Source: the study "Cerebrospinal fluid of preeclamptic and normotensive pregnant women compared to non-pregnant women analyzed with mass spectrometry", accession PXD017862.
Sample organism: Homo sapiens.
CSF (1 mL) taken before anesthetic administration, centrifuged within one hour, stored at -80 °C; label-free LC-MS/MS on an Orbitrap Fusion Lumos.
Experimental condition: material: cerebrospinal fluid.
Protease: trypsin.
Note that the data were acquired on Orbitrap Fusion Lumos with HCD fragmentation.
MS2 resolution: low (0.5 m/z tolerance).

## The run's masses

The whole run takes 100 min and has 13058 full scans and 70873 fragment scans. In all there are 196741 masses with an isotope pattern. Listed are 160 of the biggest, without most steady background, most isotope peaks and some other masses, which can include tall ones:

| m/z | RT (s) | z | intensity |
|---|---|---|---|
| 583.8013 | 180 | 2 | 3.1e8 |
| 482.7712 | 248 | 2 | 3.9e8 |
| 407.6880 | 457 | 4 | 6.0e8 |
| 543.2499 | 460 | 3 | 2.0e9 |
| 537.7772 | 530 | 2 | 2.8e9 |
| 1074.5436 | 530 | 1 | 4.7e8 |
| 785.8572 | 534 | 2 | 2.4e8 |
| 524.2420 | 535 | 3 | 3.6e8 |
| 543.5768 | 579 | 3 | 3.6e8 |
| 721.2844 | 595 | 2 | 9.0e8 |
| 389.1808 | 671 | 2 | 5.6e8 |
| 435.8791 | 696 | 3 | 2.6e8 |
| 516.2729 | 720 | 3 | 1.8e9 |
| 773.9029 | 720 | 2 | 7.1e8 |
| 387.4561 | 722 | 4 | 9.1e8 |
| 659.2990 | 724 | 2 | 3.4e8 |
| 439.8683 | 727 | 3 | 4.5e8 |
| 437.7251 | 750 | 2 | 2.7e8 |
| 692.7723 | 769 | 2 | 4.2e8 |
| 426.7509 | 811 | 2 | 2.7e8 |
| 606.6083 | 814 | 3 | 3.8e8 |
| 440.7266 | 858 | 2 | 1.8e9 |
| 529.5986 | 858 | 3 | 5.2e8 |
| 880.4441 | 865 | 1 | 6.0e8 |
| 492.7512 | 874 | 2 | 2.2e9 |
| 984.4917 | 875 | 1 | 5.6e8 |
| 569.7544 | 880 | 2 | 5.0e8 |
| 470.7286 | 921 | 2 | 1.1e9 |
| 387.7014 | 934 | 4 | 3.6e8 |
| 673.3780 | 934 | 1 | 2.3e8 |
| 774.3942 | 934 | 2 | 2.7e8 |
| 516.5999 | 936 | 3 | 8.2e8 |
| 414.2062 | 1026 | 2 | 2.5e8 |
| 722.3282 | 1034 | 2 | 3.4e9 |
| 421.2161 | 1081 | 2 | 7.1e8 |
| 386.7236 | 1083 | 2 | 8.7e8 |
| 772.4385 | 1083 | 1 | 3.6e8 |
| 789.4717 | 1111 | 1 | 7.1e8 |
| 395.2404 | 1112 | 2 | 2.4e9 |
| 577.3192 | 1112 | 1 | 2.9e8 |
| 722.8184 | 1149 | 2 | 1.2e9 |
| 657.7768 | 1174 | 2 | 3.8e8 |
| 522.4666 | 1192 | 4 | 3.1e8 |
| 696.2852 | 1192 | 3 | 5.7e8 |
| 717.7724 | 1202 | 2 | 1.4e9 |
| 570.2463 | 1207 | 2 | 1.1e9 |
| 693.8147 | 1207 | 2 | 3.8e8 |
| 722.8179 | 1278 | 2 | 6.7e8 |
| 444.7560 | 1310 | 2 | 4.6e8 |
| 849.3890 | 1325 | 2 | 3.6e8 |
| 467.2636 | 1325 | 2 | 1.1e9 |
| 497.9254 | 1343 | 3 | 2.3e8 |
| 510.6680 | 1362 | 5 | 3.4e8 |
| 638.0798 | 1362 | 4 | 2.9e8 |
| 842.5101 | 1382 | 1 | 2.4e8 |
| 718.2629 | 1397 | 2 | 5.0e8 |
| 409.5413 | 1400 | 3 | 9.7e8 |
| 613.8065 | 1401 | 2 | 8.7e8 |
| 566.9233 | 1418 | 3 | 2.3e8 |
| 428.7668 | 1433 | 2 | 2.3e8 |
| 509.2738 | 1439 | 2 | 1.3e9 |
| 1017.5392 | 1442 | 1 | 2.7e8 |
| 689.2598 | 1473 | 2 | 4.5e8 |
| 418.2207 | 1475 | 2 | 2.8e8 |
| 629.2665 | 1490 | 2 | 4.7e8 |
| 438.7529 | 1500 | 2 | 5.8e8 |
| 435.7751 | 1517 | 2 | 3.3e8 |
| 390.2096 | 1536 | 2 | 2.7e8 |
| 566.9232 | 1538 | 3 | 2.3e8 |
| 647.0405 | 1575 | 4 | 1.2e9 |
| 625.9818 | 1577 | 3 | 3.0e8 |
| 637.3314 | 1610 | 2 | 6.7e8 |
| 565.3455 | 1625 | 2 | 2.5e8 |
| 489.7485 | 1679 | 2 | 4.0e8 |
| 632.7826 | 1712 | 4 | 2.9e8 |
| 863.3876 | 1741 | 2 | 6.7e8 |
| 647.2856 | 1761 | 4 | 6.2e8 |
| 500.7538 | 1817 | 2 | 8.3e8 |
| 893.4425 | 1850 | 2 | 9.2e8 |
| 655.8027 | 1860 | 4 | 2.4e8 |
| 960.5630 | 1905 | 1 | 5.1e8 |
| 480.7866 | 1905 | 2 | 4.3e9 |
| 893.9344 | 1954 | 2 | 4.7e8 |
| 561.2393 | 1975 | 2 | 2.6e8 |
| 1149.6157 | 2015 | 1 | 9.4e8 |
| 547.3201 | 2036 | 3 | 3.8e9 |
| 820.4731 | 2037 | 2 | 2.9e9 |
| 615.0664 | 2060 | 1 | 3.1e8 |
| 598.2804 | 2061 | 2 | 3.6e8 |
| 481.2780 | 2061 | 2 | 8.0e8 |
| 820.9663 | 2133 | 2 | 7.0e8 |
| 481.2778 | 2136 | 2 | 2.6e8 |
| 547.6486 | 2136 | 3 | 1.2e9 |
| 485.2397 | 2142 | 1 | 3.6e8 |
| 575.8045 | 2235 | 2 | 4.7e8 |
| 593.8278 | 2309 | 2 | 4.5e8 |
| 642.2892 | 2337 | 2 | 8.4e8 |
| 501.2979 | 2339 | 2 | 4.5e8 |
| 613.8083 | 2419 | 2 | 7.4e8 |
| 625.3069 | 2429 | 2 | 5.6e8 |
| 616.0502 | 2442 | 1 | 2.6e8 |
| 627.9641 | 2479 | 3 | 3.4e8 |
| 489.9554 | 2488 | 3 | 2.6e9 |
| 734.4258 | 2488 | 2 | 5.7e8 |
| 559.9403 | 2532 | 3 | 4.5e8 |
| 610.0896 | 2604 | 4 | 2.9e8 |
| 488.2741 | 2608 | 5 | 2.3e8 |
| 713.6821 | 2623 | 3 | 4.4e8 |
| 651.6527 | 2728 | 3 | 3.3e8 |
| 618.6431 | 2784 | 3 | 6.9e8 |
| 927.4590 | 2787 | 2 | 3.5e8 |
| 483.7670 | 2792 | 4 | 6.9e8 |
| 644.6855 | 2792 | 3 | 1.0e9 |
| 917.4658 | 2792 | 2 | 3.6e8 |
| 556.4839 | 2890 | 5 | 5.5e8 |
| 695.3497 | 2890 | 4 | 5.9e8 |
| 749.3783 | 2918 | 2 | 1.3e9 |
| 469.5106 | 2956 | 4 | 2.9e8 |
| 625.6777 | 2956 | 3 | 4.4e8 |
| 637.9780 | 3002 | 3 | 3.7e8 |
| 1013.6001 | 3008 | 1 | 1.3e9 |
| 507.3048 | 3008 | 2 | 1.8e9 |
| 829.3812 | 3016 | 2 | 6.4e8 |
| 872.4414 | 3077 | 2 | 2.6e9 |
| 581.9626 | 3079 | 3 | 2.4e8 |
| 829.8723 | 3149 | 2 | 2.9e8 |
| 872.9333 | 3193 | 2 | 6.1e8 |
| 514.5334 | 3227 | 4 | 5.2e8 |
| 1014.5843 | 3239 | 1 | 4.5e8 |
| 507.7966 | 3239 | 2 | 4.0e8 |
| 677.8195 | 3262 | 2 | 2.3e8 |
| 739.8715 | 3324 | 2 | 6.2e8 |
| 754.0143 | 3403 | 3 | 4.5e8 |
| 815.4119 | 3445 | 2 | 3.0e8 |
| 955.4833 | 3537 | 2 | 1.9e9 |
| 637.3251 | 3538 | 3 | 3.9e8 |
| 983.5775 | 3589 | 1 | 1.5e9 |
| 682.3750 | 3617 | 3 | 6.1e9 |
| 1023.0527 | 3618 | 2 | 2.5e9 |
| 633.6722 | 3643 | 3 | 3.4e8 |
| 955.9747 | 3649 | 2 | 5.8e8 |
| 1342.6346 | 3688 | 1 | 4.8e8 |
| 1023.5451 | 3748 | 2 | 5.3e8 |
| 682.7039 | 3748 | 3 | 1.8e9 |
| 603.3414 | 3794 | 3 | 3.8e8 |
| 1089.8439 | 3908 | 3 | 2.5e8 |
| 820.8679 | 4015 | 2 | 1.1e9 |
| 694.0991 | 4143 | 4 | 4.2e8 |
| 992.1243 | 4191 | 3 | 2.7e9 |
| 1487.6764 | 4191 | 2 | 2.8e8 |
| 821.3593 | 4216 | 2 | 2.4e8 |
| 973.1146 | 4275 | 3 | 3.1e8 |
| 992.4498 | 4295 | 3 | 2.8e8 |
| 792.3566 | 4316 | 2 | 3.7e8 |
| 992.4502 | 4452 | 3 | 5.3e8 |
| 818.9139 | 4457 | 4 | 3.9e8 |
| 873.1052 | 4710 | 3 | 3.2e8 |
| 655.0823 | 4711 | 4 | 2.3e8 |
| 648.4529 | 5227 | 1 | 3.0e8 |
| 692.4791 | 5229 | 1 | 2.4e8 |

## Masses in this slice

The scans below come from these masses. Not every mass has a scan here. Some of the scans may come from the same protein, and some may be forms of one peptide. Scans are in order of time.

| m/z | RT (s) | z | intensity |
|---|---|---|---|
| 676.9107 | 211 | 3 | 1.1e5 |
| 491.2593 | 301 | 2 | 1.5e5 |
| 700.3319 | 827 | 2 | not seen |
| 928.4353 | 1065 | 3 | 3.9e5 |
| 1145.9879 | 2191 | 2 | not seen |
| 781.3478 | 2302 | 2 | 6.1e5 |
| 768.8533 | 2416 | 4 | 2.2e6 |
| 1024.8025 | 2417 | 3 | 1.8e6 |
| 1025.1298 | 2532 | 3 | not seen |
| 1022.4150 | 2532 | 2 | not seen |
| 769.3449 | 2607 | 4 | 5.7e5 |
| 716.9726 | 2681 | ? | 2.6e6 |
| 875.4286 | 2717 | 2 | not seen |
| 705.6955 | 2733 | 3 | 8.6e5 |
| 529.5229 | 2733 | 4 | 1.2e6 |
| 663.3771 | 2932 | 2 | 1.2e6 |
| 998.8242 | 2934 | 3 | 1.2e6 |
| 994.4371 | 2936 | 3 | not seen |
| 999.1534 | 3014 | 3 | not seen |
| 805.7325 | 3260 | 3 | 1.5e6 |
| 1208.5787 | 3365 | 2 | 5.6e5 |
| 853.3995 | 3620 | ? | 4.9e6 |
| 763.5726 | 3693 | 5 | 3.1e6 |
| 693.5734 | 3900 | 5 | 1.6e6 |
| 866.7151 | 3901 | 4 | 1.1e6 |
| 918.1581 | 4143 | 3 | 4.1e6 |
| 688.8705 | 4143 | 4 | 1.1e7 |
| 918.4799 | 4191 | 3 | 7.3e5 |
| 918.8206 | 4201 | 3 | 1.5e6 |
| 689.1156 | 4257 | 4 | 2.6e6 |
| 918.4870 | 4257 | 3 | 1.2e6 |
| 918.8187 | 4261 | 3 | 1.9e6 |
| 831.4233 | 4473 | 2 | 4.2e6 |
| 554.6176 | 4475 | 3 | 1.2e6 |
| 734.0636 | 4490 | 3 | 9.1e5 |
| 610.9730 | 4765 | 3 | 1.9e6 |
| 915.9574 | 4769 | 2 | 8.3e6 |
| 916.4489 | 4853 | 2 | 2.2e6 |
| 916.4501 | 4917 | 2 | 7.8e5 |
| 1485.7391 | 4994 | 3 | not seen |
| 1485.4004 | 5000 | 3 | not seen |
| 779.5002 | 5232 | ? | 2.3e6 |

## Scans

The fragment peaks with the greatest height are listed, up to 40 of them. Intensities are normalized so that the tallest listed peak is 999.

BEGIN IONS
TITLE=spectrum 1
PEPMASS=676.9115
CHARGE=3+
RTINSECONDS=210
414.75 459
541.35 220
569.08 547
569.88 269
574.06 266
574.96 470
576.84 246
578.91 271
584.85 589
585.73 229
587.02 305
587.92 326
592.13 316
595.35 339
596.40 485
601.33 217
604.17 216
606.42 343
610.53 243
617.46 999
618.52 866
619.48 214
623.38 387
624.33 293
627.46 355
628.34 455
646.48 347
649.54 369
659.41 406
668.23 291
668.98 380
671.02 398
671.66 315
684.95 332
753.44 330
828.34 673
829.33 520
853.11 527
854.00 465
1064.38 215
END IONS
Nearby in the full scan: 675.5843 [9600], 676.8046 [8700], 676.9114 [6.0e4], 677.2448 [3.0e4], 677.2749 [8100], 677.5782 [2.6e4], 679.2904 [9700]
Peak identities: no assignments
Assignment: unknown

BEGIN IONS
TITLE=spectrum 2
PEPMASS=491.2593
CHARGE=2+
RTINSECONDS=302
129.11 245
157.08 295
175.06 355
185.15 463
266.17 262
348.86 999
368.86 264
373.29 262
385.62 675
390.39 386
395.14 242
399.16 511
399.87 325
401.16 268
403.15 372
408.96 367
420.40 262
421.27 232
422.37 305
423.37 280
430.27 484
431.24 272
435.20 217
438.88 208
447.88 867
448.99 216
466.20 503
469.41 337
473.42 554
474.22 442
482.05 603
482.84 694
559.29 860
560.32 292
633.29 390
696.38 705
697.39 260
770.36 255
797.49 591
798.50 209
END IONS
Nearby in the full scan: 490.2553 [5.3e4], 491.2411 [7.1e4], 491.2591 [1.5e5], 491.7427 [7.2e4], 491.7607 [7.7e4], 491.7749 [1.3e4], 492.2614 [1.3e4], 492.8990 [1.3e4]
Peak identities:
a2 or y1-H2O	157.08
y1	175.06
b2	185.15
y6 2+	348.86
y7 2+	399.16
y4	430.27
y8-H2O 2+	438.88
y8 2+	447.88
precursor-H2O 2+	482.05
y5	559.29
y5 isotope	560.32
y6	696.38
y6 isotope	697.39
y7	797.49
y7 isotope	798.50
Assignment: SPTHQ(+0.98)AALR
Conf.: 95%
Also possible: -
Protein: Seizure protein 6 homolog (SEZ6, Q53EL9)

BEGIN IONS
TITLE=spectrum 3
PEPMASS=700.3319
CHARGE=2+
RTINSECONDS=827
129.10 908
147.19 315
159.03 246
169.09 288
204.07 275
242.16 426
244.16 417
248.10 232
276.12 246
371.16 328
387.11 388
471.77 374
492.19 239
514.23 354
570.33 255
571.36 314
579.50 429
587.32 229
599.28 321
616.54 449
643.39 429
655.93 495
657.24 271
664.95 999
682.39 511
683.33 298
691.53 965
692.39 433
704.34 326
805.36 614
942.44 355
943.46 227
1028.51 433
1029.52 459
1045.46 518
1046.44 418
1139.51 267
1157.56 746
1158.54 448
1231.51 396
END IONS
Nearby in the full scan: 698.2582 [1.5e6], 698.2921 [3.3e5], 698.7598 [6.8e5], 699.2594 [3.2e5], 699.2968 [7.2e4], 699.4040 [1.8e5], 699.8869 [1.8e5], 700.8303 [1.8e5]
Peak identities:
imm(W)	159.03
b2	169.09
y8 2+	471.77
y10 2+	616.54
y11 2+	664.95
precursor-H2O 2+	691.53
y6	704.34
y7	805.36
y8	942.44
y8 isotope	943.46
y9	1045.46
y9 isotope	1046.44
y10	1231.51
Assignment: APWCHTTNSQVR
Conf.: 99%
Also possible: -
Protein: Plasminogen (PLG, P00747)

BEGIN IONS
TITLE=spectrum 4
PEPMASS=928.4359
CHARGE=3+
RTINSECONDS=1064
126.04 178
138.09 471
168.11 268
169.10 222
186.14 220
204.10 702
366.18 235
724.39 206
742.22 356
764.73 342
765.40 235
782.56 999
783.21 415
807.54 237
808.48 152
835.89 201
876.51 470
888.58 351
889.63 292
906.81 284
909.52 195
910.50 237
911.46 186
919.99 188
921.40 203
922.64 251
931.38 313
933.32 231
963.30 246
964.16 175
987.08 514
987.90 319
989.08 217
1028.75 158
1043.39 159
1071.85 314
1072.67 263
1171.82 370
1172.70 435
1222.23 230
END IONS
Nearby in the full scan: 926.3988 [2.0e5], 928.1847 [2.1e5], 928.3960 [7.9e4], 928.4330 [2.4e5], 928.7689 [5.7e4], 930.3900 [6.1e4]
Peak identities: no assignments
Assignment: unknown

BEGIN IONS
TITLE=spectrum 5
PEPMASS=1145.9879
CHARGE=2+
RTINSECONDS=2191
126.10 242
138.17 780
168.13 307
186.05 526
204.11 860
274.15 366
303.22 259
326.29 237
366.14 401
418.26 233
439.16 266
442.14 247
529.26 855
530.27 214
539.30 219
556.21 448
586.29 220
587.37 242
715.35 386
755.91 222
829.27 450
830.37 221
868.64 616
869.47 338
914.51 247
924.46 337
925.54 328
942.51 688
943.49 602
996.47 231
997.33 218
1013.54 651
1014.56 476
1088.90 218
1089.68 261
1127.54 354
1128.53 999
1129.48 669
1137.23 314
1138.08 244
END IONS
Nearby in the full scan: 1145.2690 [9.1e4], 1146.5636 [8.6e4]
Peak identities:
y2	303.22
y4	529.26
y4 isotope	530.27
b5-NH3	539.30
b5	556.21
y14 2+	868.64
y18 2+	1088.90
precursor-H2O 2+	1137.23
Assignment: NPDNDPQ(+0.98)GPWC(+57.02)YTTDPEKR
Conf.: 45%
Also possible: NPDN(+0.98)DPQGPWC(+57.02)YTTDPEKR, probability 5%
Positional isomers that this scan does not fully resolve.
Protein: Plasminogen (PLG, P00747), if the peptide is right

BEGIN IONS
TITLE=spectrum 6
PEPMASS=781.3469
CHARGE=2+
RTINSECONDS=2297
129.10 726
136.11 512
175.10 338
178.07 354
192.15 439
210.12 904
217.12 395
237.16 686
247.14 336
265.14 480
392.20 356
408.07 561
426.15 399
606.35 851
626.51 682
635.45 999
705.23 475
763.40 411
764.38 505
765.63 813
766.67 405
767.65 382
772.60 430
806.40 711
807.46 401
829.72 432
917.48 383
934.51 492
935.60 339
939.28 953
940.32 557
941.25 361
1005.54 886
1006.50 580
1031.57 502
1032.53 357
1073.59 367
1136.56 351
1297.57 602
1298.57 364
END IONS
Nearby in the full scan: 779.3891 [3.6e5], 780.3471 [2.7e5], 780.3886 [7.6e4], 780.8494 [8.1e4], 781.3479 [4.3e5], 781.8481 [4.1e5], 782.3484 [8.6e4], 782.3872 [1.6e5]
Peak identities:
y1-H2O	129.10
a2	237.16
b2-H2O	247.14
b2	265.14
y4	392.20
y6	606.35
y7	705.23
precursor-H2O 2+	772.60
y8	806.40
y8 isotope	807.46
y10	1006.50
y12	1297.57
y12 isotope	1298.57
Assignment: YTC(+57.02)MAQ(+0.98)TVVDSASK
Conf.: 80%
Also possible: YTC(+57.02)MAQTVVDSASK as its M+1 isotope, probability 5%
A deamidated peptide is hard to tell from a heavier isotope of the unmodified one.
Protein: Contactin-2 (CNTN2, Q02246)

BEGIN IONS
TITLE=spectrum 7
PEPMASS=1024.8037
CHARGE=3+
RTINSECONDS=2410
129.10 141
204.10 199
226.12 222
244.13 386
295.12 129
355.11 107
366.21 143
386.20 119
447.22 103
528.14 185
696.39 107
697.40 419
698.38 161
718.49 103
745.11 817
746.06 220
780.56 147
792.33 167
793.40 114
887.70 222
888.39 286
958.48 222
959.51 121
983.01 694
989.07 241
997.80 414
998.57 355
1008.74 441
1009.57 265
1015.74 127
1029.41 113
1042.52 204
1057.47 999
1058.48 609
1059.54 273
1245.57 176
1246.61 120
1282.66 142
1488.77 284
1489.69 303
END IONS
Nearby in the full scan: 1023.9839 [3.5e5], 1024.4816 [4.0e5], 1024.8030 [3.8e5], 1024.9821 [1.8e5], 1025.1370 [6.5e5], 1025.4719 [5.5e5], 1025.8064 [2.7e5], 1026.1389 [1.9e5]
Peak identities:
y1-H2O	129.10
y2-H2O	226.12
y2	244.13
y3-H2O	355.11
y12 2+	696.39
y6	697.40
y6 isotope	698.38
y13 2+	745.11
y14 2+	780.56
b7 or b16 2+	958.48
y18 2+	1008.74
b17 2+	1015.74
a8	1029.41
y9	1042.52
b8	1057.47
b8 isotope	1058.48
b10	1282.66
y13	1488.77
y13 isotope	1489.69
Assignment: KLYDYC(+57.02)DVPQC(+57.02)AAPSFDC(+57.02)GKPQVEPK
Conf.: 90%
Also possible: -
Protein: Plasminogen (PLG, P00747)

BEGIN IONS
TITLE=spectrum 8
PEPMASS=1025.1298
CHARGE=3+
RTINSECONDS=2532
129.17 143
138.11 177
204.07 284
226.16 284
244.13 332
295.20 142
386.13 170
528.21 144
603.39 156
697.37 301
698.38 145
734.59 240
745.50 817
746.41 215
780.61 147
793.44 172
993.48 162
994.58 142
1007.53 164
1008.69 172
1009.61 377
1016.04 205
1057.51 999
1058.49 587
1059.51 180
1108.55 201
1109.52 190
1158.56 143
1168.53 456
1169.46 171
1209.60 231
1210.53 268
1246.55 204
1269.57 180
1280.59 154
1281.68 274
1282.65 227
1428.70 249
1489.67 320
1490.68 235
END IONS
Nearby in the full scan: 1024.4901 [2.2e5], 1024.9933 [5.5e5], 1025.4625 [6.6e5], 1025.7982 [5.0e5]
Against scan 7, the neutral mass is about 0.98 Da heavier. The peaks in common include scan 7's b8, b17 2+, y2 and y13 2+.
Peak identities:
y1-H2O	129.17
y2-H2O	226.16
y2	244.13
y13 2+	745.50
b17 2+	1016.04
b8	1057.51
y10	1158.56
y13	1489.67
y13 isotope	1490.68
Assignment: KLYDYC(+57.02)DVPQC(+57.02)AAPSFDC(+57.02)GKPQ(+0.98)VEPK
Conf.: 80%
Also possible: -
Protein: Plasminogen (PLG, P00747), if the peptide is right

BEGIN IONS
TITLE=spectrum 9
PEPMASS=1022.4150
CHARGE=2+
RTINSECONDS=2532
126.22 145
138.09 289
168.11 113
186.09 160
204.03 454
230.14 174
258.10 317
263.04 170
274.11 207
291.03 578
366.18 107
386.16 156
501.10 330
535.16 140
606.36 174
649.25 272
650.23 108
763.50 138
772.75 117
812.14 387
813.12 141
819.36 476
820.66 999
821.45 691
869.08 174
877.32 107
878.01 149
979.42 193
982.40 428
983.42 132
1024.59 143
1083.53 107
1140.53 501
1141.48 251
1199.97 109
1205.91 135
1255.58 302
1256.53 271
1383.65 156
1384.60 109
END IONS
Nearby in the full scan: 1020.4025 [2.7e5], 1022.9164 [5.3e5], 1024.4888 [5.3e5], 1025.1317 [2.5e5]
Peak identities: no assignments
Assignment: unknown

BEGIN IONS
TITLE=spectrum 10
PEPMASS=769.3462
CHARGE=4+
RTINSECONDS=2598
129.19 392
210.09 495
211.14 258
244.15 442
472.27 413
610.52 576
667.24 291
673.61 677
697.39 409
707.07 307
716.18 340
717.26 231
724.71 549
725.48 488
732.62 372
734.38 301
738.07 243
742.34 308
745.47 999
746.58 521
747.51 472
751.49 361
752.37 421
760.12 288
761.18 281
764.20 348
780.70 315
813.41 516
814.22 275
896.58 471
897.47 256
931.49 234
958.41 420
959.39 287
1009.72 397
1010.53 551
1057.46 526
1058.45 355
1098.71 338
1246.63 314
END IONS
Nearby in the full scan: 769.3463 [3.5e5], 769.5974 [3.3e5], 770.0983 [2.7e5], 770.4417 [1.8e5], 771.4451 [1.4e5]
Peak identities:
y1-H2O	129.19
y2	244.15
y4	472.27
y18 3+	673.61
y13 2+	745.47
y14 2+	780.70
y16 2+	896.58
b7	958.41
b7 isotope	959.39
y18 2+	1009.72
b8	1057.46
b8 isotope	1058.45
Assignment: KLYDYC(+57.02)DVPQ(+0.98)C(+57.02)AAPSFDC(+57.02)GKPQ(+0.98)VEPK
Conf.: 40%
Also possible: KLYDYC(+57.02)DVPQC(+57.02)AAPSFDC(+57.02)GKPQ(+0.98)VEPK as its M+1 isotope, probability 35%
A deamidated peptide is hard to tell from a heavier isotope of the unmodified one.
Protein: Plasminogen (PLG, P00747), if the peptide is right

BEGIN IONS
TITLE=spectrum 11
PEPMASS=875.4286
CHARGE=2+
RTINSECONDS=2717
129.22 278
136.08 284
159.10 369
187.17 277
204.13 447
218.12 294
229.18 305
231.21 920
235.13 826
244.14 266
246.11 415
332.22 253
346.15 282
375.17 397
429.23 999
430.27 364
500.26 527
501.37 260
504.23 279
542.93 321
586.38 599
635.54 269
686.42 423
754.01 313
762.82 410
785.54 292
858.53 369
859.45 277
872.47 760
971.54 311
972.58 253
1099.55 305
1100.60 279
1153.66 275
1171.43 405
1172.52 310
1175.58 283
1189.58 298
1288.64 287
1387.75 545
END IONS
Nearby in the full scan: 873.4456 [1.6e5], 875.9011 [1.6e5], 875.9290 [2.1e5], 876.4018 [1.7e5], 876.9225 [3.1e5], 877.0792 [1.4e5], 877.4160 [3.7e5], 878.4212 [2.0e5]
Peak identities:
y1-H2O	129.22
y2 or a2	218.12
b2	246.11
y3	332.22
b3	375.17
y4	429.23
y4 isotope	430.27
y5	500.26
b4	504.23
y7	686.42
y8	785.54
y9	872.47
y10	971.54
y11	1099.55
Assignment: NMEQ(+0.98)FQVSVSVAPNAK
Conf.: 90%
Also possible: NMEQFQ(+0.98)VSVSVAPNAK, probability 10%
Positional isomers that this scan does not fully resolve.
Protein: Inter-alpha-trypsin inhibitor heavy chain H4 (ITIH4, Q14624)

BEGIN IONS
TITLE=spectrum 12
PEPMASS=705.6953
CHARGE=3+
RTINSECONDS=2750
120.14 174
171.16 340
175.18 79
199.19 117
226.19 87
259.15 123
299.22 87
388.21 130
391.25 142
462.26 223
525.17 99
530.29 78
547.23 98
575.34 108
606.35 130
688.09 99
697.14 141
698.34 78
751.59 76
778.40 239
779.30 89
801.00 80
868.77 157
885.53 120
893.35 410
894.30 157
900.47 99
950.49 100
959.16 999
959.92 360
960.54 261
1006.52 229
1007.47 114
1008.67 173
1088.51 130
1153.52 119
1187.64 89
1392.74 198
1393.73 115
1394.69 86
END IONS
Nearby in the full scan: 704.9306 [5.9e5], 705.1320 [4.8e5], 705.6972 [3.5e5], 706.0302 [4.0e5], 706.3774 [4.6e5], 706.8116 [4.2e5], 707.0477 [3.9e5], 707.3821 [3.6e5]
Peak identities:
a2	171.16
y1	175.18
b2	199.19
a5	388.21
y11-H2O 2+	688.09
y11 2+	697.14
y13 2+	801.00
y7	885.53
y15-H2O 2+ or y15-NH3 2+	893.35
y17 2+	959.16
y18 2+	1008.67
y11	1392.74
y11 isotope	1393.73
Assignment: VVGGCVAHPHSWPWQVSLR
Conf.: 90%
Also possible: -
Protein: Plasminogen (PLG, P00747)

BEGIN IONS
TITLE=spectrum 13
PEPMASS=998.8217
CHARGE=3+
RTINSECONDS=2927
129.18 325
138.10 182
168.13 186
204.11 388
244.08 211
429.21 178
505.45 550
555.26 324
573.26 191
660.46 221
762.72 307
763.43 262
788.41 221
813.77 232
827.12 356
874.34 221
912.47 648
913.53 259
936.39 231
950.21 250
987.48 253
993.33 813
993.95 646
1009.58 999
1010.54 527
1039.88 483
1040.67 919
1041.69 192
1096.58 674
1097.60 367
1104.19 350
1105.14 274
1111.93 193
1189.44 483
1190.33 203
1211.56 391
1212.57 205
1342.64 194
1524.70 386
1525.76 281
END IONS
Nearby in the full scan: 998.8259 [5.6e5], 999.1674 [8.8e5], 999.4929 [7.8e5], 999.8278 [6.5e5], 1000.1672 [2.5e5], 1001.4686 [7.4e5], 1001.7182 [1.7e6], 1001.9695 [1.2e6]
Peak identities:
y9 2+	505.45
y5-H2O	555.26
y5	573.26
y14 2+	762.72
b8	788.41
y15 2+	827.12
y24 3+	874.34
y8	912.47
y8 isotope	913.53
y26 3+	936.39
b18 2+	950.21
b19 2+	993.95
y9	1009.58
y9 isotope	1010.54
y19 2+	1039.88
y10	1096.58
y10 isotope	1097.60
y20 2+	1104.19
y22 2+	1189.44
y11	1211.56
y11 isotope	1212.57
b13	1342.64
y14	1524.70
y14 isotope	1525.76
Assignment: GMADQDGLKPTIDKPSEDSPPLEMLGPR
Conf.: 90%
Also possible: -
Protein: Inter-alpha-trypsin inhibitor heavy chain H1 (ITIH1, P19827)

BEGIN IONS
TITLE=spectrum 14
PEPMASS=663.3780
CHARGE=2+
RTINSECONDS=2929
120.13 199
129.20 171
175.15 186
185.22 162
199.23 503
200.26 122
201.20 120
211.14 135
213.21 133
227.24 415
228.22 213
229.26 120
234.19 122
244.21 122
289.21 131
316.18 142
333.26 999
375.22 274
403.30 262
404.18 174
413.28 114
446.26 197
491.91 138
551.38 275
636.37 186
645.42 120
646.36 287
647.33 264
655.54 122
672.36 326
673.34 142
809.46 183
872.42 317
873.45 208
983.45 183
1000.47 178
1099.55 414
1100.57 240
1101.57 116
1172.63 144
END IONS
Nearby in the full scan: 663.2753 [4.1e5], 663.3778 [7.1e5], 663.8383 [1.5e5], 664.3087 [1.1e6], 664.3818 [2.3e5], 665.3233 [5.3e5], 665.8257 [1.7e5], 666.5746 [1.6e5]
Peak identities:
a2	199.23
b2	227.24
y3	446.26
y8-H2O 2+	491.91
b6-H2O	636.37
y5	672.36
y5 isotope	673.34
y7	872.42
y7 isotope	873.45
y8-NH3	983.45
y8	1000.47
y9	1099.55
y9 isotope	1100.57
Assignment: IIVQAQ(+0.98)PEWLK
Conf.: 90%
Also possible: -
Protein: Contactin-2 (CNTN2, Q02246)

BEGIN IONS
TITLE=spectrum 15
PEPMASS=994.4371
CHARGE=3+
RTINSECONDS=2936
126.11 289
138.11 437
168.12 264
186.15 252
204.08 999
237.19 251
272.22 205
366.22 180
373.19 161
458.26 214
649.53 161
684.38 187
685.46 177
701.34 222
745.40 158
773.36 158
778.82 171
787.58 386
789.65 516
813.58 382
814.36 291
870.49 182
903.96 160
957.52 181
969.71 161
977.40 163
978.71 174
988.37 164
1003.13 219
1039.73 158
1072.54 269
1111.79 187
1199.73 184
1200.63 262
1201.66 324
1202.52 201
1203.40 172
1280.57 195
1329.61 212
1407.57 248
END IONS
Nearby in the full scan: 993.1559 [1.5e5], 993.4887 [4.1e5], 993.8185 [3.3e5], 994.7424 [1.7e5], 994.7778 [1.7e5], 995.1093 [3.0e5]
Peak identities:
y3 2+	186.15
y2	272.22
y6-NH3	684.38
y6	701.34
y13 2+	787.58
y8	957.52
a10	977.40
y9	1072.54
y10	1201.66
y10 isotope	1202.52
y11	1329.61
b13	1407.57
Assignment: C(+57.02)PPGAHAC(+57.02)GPC(+57.02)LQ(+0.98)PFQEDQQGLC(+57.02)VPR as its M+1 isotope
Conf.: 85%
Also possible: -
Protein: Neural proliferation differentiation and control protein 1 (NPDC1, Q9NQX5)

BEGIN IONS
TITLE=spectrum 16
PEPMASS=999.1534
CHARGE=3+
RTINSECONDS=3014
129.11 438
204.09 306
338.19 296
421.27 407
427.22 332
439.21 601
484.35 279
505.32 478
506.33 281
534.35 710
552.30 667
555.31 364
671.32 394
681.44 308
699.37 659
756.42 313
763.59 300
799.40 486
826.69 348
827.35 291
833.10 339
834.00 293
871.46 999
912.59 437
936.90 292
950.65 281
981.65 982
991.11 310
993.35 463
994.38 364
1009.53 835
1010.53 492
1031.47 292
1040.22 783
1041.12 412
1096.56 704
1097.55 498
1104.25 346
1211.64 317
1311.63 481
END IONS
Peak identities:
y9 2+	505.32
y5-H2O	555.31
y15 2+	826.69
y8	912.59
y26 3+	936.90
b18 2+	950.65
precursor-H2O 3+	993.35
y9	1009.53
y9 isotope	1010.53
y19-NH3 2+ or y19-H2O 2+	1031.47
y19 2+	1040.22
y10	1096.56
y10 isotope	1097.55
y20 2+	1104.25
y11	1211.64
y24 2+	1311.63
Assignment: GMADQ(+0.98)DGLKPTIDKPSEDSPPLEMLGPR
Conf.: 40%
Also possible: GMADQDGLKPTIDKPSEDSPPLEMLGPR as its M+1 isotope, probability 35%
A deamidated peptide is hard to tell from a heavier isotope of the unmodified one.
Protein: Inter-alpha-trypsin inhibitor heavy chain H1 (ITIH1, P19827), if the peptide is right

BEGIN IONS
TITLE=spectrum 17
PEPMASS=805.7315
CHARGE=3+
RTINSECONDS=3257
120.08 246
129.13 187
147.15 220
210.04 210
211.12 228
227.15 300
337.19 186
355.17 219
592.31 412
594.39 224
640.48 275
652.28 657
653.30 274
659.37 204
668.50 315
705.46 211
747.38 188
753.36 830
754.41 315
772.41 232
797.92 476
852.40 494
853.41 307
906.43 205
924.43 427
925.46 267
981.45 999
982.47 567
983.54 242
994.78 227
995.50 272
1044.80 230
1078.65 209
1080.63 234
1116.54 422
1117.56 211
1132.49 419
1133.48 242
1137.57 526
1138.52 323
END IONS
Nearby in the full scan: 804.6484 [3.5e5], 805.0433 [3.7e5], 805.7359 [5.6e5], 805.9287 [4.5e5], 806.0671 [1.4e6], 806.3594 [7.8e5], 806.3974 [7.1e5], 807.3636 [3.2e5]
Peak identities:
b6-NH3	592.31
y5	652.28
y5 isotope	653.30
b13-H2O 2+	659.37
b13 2+	668.50
b7-NH3	705.46
y6	753.36
y6 isotope	754.41
y7	852.40
y7 isotope	853.41
b9-H2O	906.43
b9	924.43
b9 isotope	925.46
y8	981.45
y8 isotope	982.47
y9	1080.63
y10	1137.57
y10 isotope	1138.52
Assignment: QGPVNLLSDPEQGVEVTGQYER
Conf.: 90%
Also possible: -
Protein: Inter-alpha-trypsin inhibitor heavy chain H4 (ITIH4, Q14624)

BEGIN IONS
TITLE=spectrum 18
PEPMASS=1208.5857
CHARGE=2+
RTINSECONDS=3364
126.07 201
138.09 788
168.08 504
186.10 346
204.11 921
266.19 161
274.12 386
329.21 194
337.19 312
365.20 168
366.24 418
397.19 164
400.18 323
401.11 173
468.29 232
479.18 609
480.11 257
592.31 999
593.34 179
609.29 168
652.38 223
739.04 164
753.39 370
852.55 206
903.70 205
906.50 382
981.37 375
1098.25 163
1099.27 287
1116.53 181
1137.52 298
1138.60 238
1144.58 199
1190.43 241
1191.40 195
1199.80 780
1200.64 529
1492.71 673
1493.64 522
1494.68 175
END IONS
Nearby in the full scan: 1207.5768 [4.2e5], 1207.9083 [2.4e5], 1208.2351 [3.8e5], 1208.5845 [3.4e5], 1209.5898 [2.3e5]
Against scan 17, the neutral mass is about 0.98 Da heavier. Shared peaks include that scan's y5, y6, y7, y8 and y10.
Peak identities:
b2-H2O	168.08
b2	186.10
b3-NH3	266.19
b4-NH3	365.20
a5	468.29
b5-NH3	479.18
b5-NH3 isotope	480.11
b6-NH3	592.31
b6-NH3 isotope	593.34
b6	609.29
y5	652.38
y6	753.39
y7	852.55
b9-H2O	906.50
y8	981.37
y20 2+	1116.53
y10	1137.52
y10 isotope	1138.60
y21 2+	1144.58
precursor-H2O 2+	1199.80
y13	1492.71
y13 isotope	1493.64
Assignment: QGPVNLLSDPEQ(+0.98)GVEVTGQYER
Conf.: 80%
Also possible: -
Protein: Inter-alpha-trypsin inhibitor heavy chain H4 (ITIH4, Q14624), if the peptide is right

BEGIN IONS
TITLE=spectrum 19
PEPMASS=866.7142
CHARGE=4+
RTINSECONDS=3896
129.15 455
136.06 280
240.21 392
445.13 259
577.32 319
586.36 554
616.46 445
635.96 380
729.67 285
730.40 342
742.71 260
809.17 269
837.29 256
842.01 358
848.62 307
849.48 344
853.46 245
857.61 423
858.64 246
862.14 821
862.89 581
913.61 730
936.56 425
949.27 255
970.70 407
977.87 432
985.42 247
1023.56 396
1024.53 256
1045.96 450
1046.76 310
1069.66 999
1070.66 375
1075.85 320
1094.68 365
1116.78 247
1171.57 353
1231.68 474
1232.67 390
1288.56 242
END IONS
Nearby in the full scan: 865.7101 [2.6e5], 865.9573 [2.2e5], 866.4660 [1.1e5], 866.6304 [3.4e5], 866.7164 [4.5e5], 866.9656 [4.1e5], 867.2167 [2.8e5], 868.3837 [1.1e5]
Peak identities:
b2-H2O	240.21
y15 3+	577.32
y11 2+	616.46
b22-H2O 3+	837.29
precursor-H2O 4+	862.14
y16 2+	913.61
y8	936.56
y17 2+	970.70
y25 3+	977.87
y9	1023.56
y9 isotope	1024.53
y27 3+	1045.96
y28 3+	1069.66
y10	1094.68
b19 2+	1116.78
y11	1231.68
y11 isotope	1232.67
Assignment: EKAGFSWIEVTFKNPLVWVHASPEHVVVTR as its M+1 isotope
Conf.: 85%
Also possible: -
Protein: Inter-alpha-trypsin inhibitor heavy chain H4 (ITIH4, Q14624)

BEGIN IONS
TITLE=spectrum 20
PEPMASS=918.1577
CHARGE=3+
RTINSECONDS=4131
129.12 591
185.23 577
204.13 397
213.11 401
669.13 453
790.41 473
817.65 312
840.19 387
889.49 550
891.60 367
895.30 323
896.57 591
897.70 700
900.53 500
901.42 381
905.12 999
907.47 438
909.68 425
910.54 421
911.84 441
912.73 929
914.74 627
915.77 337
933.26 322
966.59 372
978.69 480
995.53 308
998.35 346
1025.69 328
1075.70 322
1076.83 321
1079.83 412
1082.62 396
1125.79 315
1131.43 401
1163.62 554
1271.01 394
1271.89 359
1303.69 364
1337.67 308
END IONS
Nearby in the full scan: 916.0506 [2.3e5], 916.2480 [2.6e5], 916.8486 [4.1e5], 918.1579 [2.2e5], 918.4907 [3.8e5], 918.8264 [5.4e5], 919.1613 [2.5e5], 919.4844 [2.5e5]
Peak identities:
y1-H2O	129.12
a2	185.23
y2	204.13
b2	213.11
b12 2+	669.13
y7	790.41
y8	889.49
b9	966.59
y9	1075.70
y22 2+	1271.01
y11	1303.69
Assignment: VLTGNPRLDLQEINNWVQAQMKGK
Conf.: 90%
Also possible: -
Protein: Pigment epithelium-derived factor (SERPINF1, P36955)

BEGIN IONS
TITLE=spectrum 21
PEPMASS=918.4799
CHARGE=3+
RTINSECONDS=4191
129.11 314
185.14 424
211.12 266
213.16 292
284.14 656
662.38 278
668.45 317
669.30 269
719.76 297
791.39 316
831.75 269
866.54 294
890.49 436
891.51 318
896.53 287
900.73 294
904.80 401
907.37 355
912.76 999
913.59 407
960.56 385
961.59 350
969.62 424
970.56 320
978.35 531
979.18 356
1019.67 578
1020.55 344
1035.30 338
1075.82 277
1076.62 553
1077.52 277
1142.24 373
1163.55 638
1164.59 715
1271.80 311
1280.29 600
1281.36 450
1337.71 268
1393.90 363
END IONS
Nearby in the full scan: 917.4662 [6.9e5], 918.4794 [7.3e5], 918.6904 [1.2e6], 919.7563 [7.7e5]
Peak identities:
y1-H2O	129.11
a2	185.14
b2	213.16
y6	662.38
y7	791.39
y8	890.49
y8 isotope	891.51
precursor-H2O 3+	912.76
y9	1076.62
y9 isotope	1077.52
Assignment: VLTGNPRLDLQEINNWVQ(+0.98)AQMKGK
Conf.: 50%
Also possible: VLTGNPRLDLQ(+0.98)EINNWVQAQMKGK, probability 15%; VLTGN(+0.98)PRLDLQEINNWVQAQMKGK, probability 5%
Positional isomers that this scan does not fully resolve.
Protein: Pigment epithelium-derived factor (SERPINF1, P36955), if the peptide is right

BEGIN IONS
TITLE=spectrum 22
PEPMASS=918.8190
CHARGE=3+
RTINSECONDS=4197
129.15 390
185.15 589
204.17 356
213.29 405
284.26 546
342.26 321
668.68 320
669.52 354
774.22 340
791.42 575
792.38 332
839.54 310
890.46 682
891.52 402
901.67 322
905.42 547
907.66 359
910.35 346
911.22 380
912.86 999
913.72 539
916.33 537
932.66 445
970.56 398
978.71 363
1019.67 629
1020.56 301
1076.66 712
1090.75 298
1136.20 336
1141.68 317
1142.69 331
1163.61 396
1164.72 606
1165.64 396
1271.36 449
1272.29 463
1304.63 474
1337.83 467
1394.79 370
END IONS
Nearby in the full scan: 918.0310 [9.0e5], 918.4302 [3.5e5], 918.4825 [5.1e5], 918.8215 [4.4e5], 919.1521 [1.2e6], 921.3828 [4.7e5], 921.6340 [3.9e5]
Peak identities:
y1-H2O	129.15
a2	185.15
y2	204.17
b2	213.29
b12 2+	668.68
y13 2+	774.22
y7	791.42
y7 isotope	792.38
b15 2+	839.54
y8	890.46
y8 isotope	891.52
precursor-H2O 3+	912.86
b16 2+	932.66
y9	1076.66
y22 2+	1271.36
y11	1304.63
Assignment: VLTGNPRLDLQEINNWVQ(+0.98)AQMKGK as its M+1 isotope
Conf.: 80%
Also possible: -
Protein: Pigment epithelium-derived factor (SERPINF1, P36955), if the peptide is right

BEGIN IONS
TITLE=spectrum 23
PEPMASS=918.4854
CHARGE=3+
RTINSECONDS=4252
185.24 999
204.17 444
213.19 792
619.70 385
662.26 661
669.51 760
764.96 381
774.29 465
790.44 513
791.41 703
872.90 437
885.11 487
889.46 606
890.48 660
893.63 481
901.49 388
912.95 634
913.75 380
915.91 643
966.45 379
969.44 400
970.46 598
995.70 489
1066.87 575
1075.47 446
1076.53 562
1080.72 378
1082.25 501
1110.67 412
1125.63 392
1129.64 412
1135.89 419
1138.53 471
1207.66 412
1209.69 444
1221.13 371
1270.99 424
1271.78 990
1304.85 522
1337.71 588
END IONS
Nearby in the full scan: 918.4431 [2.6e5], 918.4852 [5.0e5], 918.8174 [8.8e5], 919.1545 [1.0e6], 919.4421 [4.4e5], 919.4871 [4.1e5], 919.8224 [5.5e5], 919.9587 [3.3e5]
Peak identities:
a2	185.24
y2	204.17
b2	213.19
y6	662.26
b12 2+	669.51
y7	790.44
y8	889.46
b9	966.45
y9	1075.47
b19 2+	1082.25
y22 2+	1270.99
b12	1337.71
Assignment: VLTGNPRLDLQ(+0.98)EINNWVQAQMKGK
Conf.: 45%
Also possible: VLTGNPRLDLQEINNWVQ(+0.98)AQMKGK, probability 10%; VLTGNPRLDLQEINN(+0.98)WVQAQMKGK, probability 10%; VLTGN(+0.98)PRLDLQEINNWVQAQMKGK, probability 10%
Positional isomers that this scan does not fully resolve.
Protein: Pigment epithelium-derived factor (SERPINF1, P36955), if the peptide is right

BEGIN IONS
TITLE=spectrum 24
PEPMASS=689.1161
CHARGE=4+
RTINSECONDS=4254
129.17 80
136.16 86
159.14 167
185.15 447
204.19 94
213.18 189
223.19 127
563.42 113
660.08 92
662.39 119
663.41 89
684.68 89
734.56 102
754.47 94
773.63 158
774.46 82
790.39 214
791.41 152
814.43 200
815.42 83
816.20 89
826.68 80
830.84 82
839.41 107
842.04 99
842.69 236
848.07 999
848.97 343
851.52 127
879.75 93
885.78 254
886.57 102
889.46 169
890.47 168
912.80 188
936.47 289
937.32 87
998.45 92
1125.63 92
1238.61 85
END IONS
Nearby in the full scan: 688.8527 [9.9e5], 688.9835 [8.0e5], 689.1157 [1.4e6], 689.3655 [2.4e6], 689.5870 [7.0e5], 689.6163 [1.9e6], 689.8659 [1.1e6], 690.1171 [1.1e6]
Peak identities:
y1-H2O	129.17
imm(W)	159.14
a2	185.15
y2	204.19
b2	213.18
b12-H2O 2+	660.08
y6	663.41
precursor-H2O 4+	684.68
y7	791.41
y21 3+	814.43
b15 2+	839.41
y22 3+	848.07
b8	851.52
y23 3+ or y15-H2O 2+	885.78
y8	890.47
Assignment: VLTGNPRLDLQEINNWVQAQ(+0.98)MKGK
Conf.: 35%
Also possible: VLTGNPRLDLQEINNWVQ(+0.98)AQMKGK, probability 25%; VLTGNPRLDLQ(+0.98)EINNWVQAQMKGK, probability 10%
Positional isomers that this scan does not fully resolve.
Protein: Pigment epithelium-derived factor (SERPINF1, P36955), if the peptide is right

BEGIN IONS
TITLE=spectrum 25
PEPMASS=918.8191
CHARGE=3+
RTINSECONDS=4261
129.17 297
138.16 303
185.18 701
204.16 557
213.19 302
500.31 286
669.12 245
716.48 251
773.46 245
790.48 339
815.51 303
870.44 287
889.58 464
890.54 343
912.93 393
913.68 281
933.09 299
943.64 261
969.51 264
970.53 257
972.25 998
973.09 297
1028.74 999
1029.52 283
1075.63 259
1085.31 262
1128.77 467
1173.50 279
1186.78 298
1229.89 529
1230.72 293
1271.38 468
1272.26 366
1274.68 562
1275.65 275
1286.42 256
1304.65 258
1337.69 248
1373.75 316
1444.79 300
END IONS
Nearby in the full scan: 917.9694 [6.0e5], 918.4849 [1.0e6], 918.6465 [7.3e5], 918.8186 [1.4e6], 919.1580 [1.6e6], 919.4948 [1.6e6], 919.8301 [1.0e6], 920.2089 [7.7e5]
Peak identities:
y1-H2O	129.17
a2	185.18
y2	204.16
b2	213.19
y13 2+ or y7-NH3	773.46
y7	790.48
y8	889.58
precursor-H2O 3+	912.93
b16 2+	933.09
y9	1075.63
y22 2+	1271.38
b23 2+	1304.65
b12	1337.69
Assignment: VLTGN(+0.98)PRLDLQEINNWVQAQMKGK as its M+1 isotope
Conf.: 70%
Also possible: VLTGNPRLDLQEINN(+0.98)WVQAQMKGK as its M+1 isotope, probability 10%
Protein: Pigment epithelium-derived factor (SERPINF1, P36955), if the peptide is right

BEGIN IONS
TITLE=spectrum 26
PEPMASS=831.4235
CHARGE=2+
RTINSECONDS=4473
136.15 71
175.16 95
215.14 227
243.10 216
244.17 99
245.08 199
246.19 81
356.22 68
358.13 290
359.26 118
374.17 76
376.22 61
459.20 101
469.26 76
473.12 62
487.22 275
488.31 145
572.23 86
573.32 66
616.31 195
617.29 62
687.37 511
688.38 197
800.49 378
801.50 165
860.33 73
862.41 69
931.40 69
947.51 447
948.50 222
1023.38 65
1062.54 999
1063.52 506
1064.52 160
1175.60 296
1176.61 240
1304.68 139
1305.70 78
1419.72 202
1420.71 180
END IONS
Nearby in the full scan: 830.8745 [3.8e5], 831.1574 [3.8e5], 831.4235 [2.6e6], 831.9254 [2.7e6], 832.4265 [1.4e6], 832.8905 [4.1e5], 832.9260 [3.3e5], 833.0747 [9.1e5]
Peak identities:
y1	175.16
a2	215.14
b2	243.10
y2	246.19
b3	358.13
y3	359.26
a4	459.20
b4-H2O	469.26
b4	487.22
y4	488.31
a5	572.23
y5	616.31
y5 isotope	617.29
y6	687.37
y6 isotope	688.38
y7	800.49
y7 isotope	801.50
b7	862.41
y8	947.51
y8 isotope	948.50
y9	1062.54
y9 isotope	1063.52
y10	1175.60
y10 isotope	1176.61
y11	1304.68
y11 isotope	1305.70
y12	1419.72
y12 isotope	1420.71
Assignment: LEDEIDFLAQELAR
Conf.: 99%
Also possible: -
Protein: Neural proliferation differentiation and control protein 1 (NPDC1, Q9NQX5)

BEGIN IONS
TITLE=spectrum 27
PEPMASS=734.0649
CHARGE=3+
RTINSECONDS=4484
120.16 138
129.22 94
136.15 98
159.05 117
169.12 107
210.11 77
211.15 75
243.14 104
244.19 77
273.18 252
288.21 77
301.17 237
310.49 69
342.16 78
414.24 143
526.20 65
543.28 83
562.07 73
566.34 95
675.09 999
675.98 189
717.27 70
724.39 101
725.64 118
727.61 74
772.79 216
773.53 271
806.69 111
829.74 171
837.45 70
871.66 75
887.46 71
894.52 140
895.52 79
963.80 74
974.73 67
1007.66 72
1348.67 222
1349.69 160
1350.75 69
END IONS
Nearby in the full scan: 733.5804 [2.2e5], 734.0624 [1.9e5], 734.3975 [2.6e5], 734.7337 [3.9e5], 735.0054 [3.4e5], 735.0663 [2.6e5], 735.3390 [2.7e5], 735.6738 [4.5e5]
Peak identities:
imm(W)	159.05
a2	273.18
y2	288.21
b2	301.17
b3	414.24
b4-NH3	526.20
b4	543.28
y10 2+	562.07
y12 2+	675.09
y13 2+	724.39
y14 2+	772.79
y15 2+	829.74
y7	837.45
y8	894.52
y8 isotope	895.52
y9	1007.66
y12	1348.67
y12 isotope	1349.69
Assignment: NWIEIPVPEDIGHALVQ(+0.98)IR
Conf.: 95%
Also possible: -
Protein: Contactin-2 (CNTN2, Q02246)

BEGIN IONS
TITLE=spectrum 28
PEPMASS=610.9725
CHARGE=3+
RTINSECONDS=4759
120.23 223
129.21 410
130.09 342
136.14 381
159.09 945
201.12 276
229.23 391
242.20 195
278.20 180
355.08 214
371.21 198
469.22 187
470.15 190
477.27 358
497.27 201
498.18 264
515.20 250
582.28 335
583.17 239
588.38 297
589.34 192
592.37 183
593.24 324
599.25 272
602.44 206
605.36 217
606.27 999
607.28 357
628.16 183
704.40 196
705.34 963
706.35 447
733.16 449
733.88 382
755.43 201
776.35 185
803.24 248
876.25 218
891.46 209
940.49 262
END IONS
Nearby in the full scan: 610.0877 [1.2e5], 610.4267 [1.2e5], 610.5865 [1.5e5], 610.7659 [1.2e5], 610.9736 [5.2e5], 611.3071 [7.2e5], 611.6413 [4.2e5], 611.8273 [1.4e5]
Peak identities:
imm(W)	159.09
a2	201.12
b2	229.23
y2	278.20
y4	477.27
b5-NH3	582.28
y5-H2O	588.38
b5	599.25
y5	606.27
y5 isotope	607.28
b12-H2O 2+	704.40
y6	705.34
y6 isotope	706.35
y7	891.46
b8	940.49
Assignment: LDLQEINNWVQ(+0.98)AQMK
Conf.: 90%
Also possible: LDLQEINNWVQAQ(+0.98)MK, probability 10%
Positional isomers that this scan does not fully resolve.
Protein: Pigment epithelium-derived factor (SERPINF1, P36955)

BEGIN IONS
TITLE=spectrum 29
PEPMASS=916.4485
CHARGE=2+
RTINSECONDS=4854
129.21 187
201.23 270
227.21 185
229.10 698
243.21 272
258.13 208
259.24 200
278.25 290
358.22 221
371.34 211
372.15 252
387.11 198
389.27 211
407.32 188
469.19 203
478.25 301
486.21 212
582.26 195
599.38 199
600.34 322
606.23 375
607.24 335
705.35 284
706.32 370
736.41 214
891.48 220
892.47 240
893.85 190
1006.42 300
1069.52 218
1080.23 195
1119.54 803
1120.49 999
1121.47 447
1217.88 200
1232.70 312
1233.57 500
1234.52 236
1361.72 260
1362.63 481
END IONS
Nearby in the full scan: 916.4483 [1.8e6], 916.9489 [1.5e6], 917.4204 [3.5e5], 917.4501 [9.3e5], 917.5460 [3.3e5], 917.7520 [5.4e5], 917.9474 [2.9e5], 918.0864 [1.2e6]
Relative to scan 28, this peptide measures about 0.99 Da heavier. Recurring here: that scan's b2, b5 and y2.
Peak identities:
a2	201.23
b2	229.10
y2	278.25
y3	407.32
y4	478.25
b5-NH3	582.26
b5	599.38
y6	706.32
y7	892.47
y8	1006.42
y9	1120.49
y9 isotope	1121.47
y10	1233.57
y10 isotope	1234.52
y11	1362.63
Assignment: LDLQEINNWVQ(+0.98)AQ(+0.98)MK
Conf.: 50%
Also possible: LDLQEINN(+0.98)WVQAQ(+0.98)MK, probability 40%
Positional isomers that this scan does not fully resolve.
Protein: Pigment epithelium-derived factor (SERPINF1, P36955)

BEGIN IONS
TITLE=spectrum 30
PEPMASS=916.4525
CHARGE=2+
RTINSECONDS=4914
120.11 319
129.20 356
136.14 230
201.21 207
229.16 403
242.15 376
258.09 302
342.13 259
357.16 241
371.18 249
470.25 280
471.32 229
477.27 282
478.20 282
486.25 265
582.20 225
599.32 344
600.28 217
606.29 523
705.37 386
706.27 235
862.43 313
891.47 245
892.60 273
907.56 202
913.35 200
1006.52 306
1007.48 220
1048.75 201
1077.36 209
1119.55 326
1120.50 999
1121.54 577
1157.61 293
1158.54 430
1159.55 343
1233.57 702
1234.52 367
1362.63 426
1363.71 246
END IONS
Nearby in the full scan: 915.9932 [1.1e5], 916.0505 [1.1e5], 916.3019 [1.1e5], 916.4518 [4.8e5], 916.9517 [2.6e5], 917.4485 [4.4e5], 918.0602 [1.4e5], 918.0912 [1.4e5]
Relative to scan 28, this peptide measures about 0.99 Da heavier. The peaks in common include that scan's b2, b5, y4, y5, y6 and y7.
Peak identities:
y1-H2O	129.20
a2	201.21
b2	229.16
b3	342.13
b4	470.25
y4	477.27
b5-NH3	582.20
b5	599.32
y5	606.29
y6	705.37
y7	891.47
precursor-H2O 2+	907.56
y8	1006.52
y8 isotope	1007.48
y9	1120.50
y9 isotope	1121.54
y10	1233.57
y10 isotope	1234.52
y11	1362.63
y11 isotope	1363.71
Assignment: LDLQEINN(+0.98)WVQ(+0.98)AQMK
Conf.: 55%
Also possible: LDLQEINN(+0.98)WVQAQ(+0.98)MK, probability 35%
Positional isomers that this scan does not fully resolve.
Protein: Pigment epithelium-derived factor (SERPINF1, P36955)

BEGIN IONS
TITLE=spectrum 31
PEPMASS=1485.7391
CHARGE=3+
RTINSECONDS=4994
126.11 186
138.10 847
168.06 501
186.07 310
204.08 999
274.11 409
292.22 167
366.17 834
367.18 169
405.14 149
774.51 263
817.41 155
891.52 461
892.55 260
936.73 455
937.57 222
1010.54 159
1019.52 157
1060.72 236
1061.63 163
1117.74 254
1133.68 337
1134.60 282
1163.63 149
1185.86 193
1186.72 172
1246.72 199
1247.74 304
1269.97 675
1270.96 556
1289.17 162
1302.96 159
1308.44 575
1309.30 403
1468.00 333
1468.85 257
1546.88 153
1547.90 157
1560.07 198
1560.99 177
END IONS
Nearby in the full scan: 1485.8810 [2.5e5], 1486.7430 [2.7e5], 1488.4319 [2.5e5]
Peak identities:
b4	405.14
b7-NH3	817.41
y7	891.52
y7 isotope	892.55
y15 2+	936.73
y16 2+	1010.54
y8	1019.52
y17 2+	1060.72
y9	1133.68
y32-H2O 3+ or y32-NH3 3+	1163.63
y19 2+	1185.86
y10	1246.72
y21 2+	1269.97
y25 2+	1468.00
y12	1546.88
y12 isotope	1547.90
y27 2+	1560.07
Assignment: AGFEWNEDGAGTTPSPGLQ(+0.98)PAHLTFPLDYHLNQPFIFVLR as its M+1 isotope
Conf.: 55%
Also possible: AGFEWN(+0.98)EDGAGTTPSPGLQPAHLTFPLDYHLN(+0.98)QPFIFVLR, probability 10%; AGFEWNEDGAGTTPSPGLQ(+0.98)PAHLTFPLDYHLN(+0.98)QPFIFVLR, probability 10%; AGFEWN(+0.98)EDGAGTTPSPGLQPAHLTFPLDYHLNQPFIFVLR as its M+1 isotope, probability 10%
Protein: Pigment epithelium-derived factor (SERPINF1, P36955), if the peptide is right

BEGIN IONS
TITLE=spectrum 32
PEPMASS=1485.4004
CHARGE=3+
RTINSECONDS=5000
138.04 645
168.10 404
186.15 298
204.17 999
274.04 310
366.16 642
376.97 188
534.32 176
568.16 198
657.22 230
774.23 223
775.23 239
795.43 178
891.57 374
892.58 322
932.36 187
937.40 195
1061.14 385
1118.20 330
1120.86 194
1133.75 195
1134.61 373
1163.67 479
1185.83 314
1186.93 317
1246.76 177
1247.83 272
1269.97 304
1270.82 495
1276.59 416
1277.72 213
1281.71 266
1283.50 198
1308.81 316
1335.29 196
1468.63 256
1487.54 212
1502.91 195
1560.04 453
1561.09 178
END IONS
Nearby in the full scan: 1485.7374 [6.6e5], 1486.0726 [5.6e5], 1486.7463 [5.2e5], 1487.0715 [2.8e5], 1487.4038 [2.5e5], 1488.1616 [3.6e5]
Peak identities:
y4	534.32
y9 2+ or b11 2+	568.16
y7	891.57
b8-NH3	932.36
y15 2+	937.40
y17 2+	1061.14
y30-H2O 3+	1120.86
y9	1134.61
y10	1247.83
y21 2+ or b35 3+	1269.97
y27 2+	1560.04
Assignment: AGFEWNEDGAGTTPSPGLQPAHLTFPLDYHLNQ(+0.98)PFIFVLR
Conf.: 60%
Also possible: AGFEWNEDGAGTTPSPGLQPAHLTFPLDYHLN(+0.98)QPFIFVLR, probability 20%
Positional isomers that this scan does not fully resolve.
Protein: Pigment epithelium-derived factor (SERPINF1, P36955), if the peptide is right

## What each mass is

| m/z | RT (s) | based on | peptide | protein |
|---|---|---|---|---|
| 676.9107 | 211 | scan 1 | unknown | - |
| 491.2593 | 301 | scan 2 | SPTHQ(+0.98)AALR | SEZ6 |
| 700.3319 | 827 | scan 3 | APWCHTTNSQVR | PLG |
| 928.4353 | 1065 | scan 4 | unknown | - |
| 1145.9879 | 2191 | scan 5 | NPDNDPQ(+0.98)GPWC(+57.02)YTTDPEKR (only a guess) | PLG, if the peptide is right |
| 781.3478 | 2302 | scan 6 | YTC(+57.02)MAQ(+0.98)TVVDSASK (uncertain) | CNTN2 |
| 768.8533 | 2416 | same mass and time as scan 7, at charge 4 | KLYDYC(+57.02)DVPQC(+57.02)AAPSFDC(+57.02)GKPQVEPK | PLG |
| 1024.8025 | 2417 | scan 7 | KLYDYC(+57.02)DVPQC(+57.02)AAPSFDC(+57.02)GKPQVEPK | PLG |
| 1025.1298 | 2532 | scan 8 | KLYDYC(+57.02)DVPQC(+57.02)AAPSFDC(+57.02)GKPQ(+0.98)VEPK (uncertain) | PLG, if the peptide is right |
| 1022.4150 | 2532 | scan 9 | unknown | - |
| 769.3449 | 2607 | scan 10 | KLYDYC(+57.02)DVPQ(+0.98)C(+57.02)AAPSFDC(+57.02)GKPQ(+0.98)VEPK (only a guess) | PLG, if the peptide is right |
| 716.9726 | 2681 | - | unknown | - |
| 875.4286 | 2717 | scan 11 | NMEQ(+0.98)FQVSVSVAPNAK (site uncertain) | ITIH4 |
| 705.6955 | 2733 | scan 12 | VVGGCVAHPHSWPWQVSLR | PLG |
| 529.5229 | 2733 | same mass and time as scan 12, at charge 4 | VVGGCVAHPHSWPWQVSLR | PLG |
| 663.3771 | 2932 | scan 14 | IIVQAQ(+0.98)PEWLK | CNTN2 |
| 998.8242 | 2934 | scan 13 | GMADQDGLKPTIDKPSEDSPPLEMLGPR | ITIH1 |
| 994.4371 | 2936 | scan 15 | C(+57.02)PPGAHAC(+57.02)GPC(+57.02)LQ(+0.98)PFQEDQQGLC(+57.02)VPR as its M+1 isotope | NPDC1 |
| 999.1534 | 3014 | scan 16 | GMADQ(+0.98)DGLKPTIDKPSEDSPPLEMLGPR (only a guess) | ITIH1, if the peptide is right |
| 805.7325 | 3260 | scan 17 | QGPVNLLSDPEQGVEVTGQYER | ITIH4 |
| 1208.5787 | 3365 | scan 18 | QGPVNLLSDPEQ(+0.98)GVEVTGQYER (uncertain) | ITIH4, if the peptide is right |
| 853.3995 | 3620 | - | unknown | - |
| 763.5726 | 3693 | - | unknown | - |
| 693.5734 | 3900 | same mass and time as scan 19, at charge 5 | EKAGFSWIEVTFKNPLVWVHASPEHVVVTR as its M+1 isotope | ITIH4 |
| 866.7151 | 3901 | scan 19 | EKAGFSWIEVTFKNPLVWVHASPEHVVVTR as its M+1 isotope | ITIH4 |
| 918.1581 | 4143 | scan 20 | VLTGNPRLDLQEINNWVQAQMKGK | SERPINF1 |
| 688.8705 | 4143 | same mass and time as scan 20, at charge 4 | VLTGNPRLDLQEINNWVQAQMKGK | SERPINF1 |
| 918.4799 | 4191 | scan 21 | VLTGNPRLDLQEINNWVQ(+0.98)AQMKGK (uncertain) | SERPINF1, if the peptide is right |
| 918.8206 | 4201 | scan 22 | VLTGNPRLDLQEINNWVQ(+0.98)AQMKGK as its M+1 isotope (uncertain) | SERPINF1, if the peptide is right |
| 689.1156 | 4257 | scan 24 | VLTGNPRLDLQEINNWVQAQ(+0.98)MKGK (only a guess) | SERPINF1, if the peptide is right |
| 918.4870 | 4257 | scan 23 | VLTGNPRLDLQ(+0.98)EINNWVQAQMKGK (only a guess) | SERPINF1, if the peptide is right |
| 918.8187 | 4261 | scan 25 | VLTGN(+0.98)PRLDLQEINNWVQAQMKGK as its M+1 isotope (uncertain) | SERPINF1, if the peptide is right |
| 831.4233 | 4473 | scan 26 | LEDEIDFLAQELAR | NPDC1 |
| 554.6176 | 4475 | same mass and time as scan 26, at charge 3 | LEDEIDFLAQELAR | NPDC1 |
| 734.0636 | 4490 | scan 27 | NWIEIPVPEDIGHALVQ(+0.98)IR | CNTN2 |
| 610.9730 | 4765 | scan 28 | LDLQEINNWVQ(+0.98)AQMK (site uncertain) | SERPINF1 |
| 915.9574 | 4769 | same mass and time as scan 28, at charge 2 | LDLQEINNWVQ(+0.98)AQMK (site uncertain) | SERPINF1 |
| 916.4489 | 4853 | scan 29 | LDLQEINNWVQ(+0.98)AQ(+0.98)MK (site uncertain) | SERPINF1 |
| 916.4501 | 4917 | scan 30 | LDLQEINN(+0.98)WVQ(+0.98)AQMK (site uncertain) | SERPINF1 |
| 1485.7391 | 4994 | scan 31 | AGFEWNEDGAGTTPSPGLQ(+0.98)PAHLTFPLDYHLNQPFIFVLR as its M+1 isotope (uncertain) | SERPINF1, if the peptide is right |
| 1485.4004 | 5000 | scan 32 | AGFEWNEDGAGTTPSPGLQPAHLTFPLDYHLNQ(+0.98)PFIFVLR (uncertain) | SERPINF1, if the peptide is right |
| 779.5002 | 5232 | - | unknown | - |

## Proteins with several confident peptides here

- Scans 3, 7 and 12: 3 peptides of Plasminogen (PLG, P00747). These scans cover residues 332-343, 550-575 and 581-599 of its 810 residues. Scans 5, 8 and 10 may belong here too.
- Scans 6, 14 and 27: 3 peptides of Contactin-2 (CNTN2, Q02246). These scans cover residues 321-331, 585-598 and 967-985 of its 1040 residues.
- Scans 11, 17 and 19: 3 peptides of Inter-alpha-trypsin inhibitor heavy chain H4 (ITIH4, Q14624). These scans cover residues 124-139 and 754-805 of its 930 residues. Scan 18 may belong here too.
- Scans 15 and 26: 2 peptides of Neural proliferation differentiation and control protein 1 (NPDC1, Q9NQX5). These scans cover residues 56-81 and 95-108 of its 325 residues.
- Scans 20, 28, 29 and 30: 2 peptides of Pigment epithelium-derived factor (SERPINF1, P36955). These scans cover residues 168-191 of its 418 residues. Scans 21, 22, 23, 24, 25, 31 and 32 may belong here too.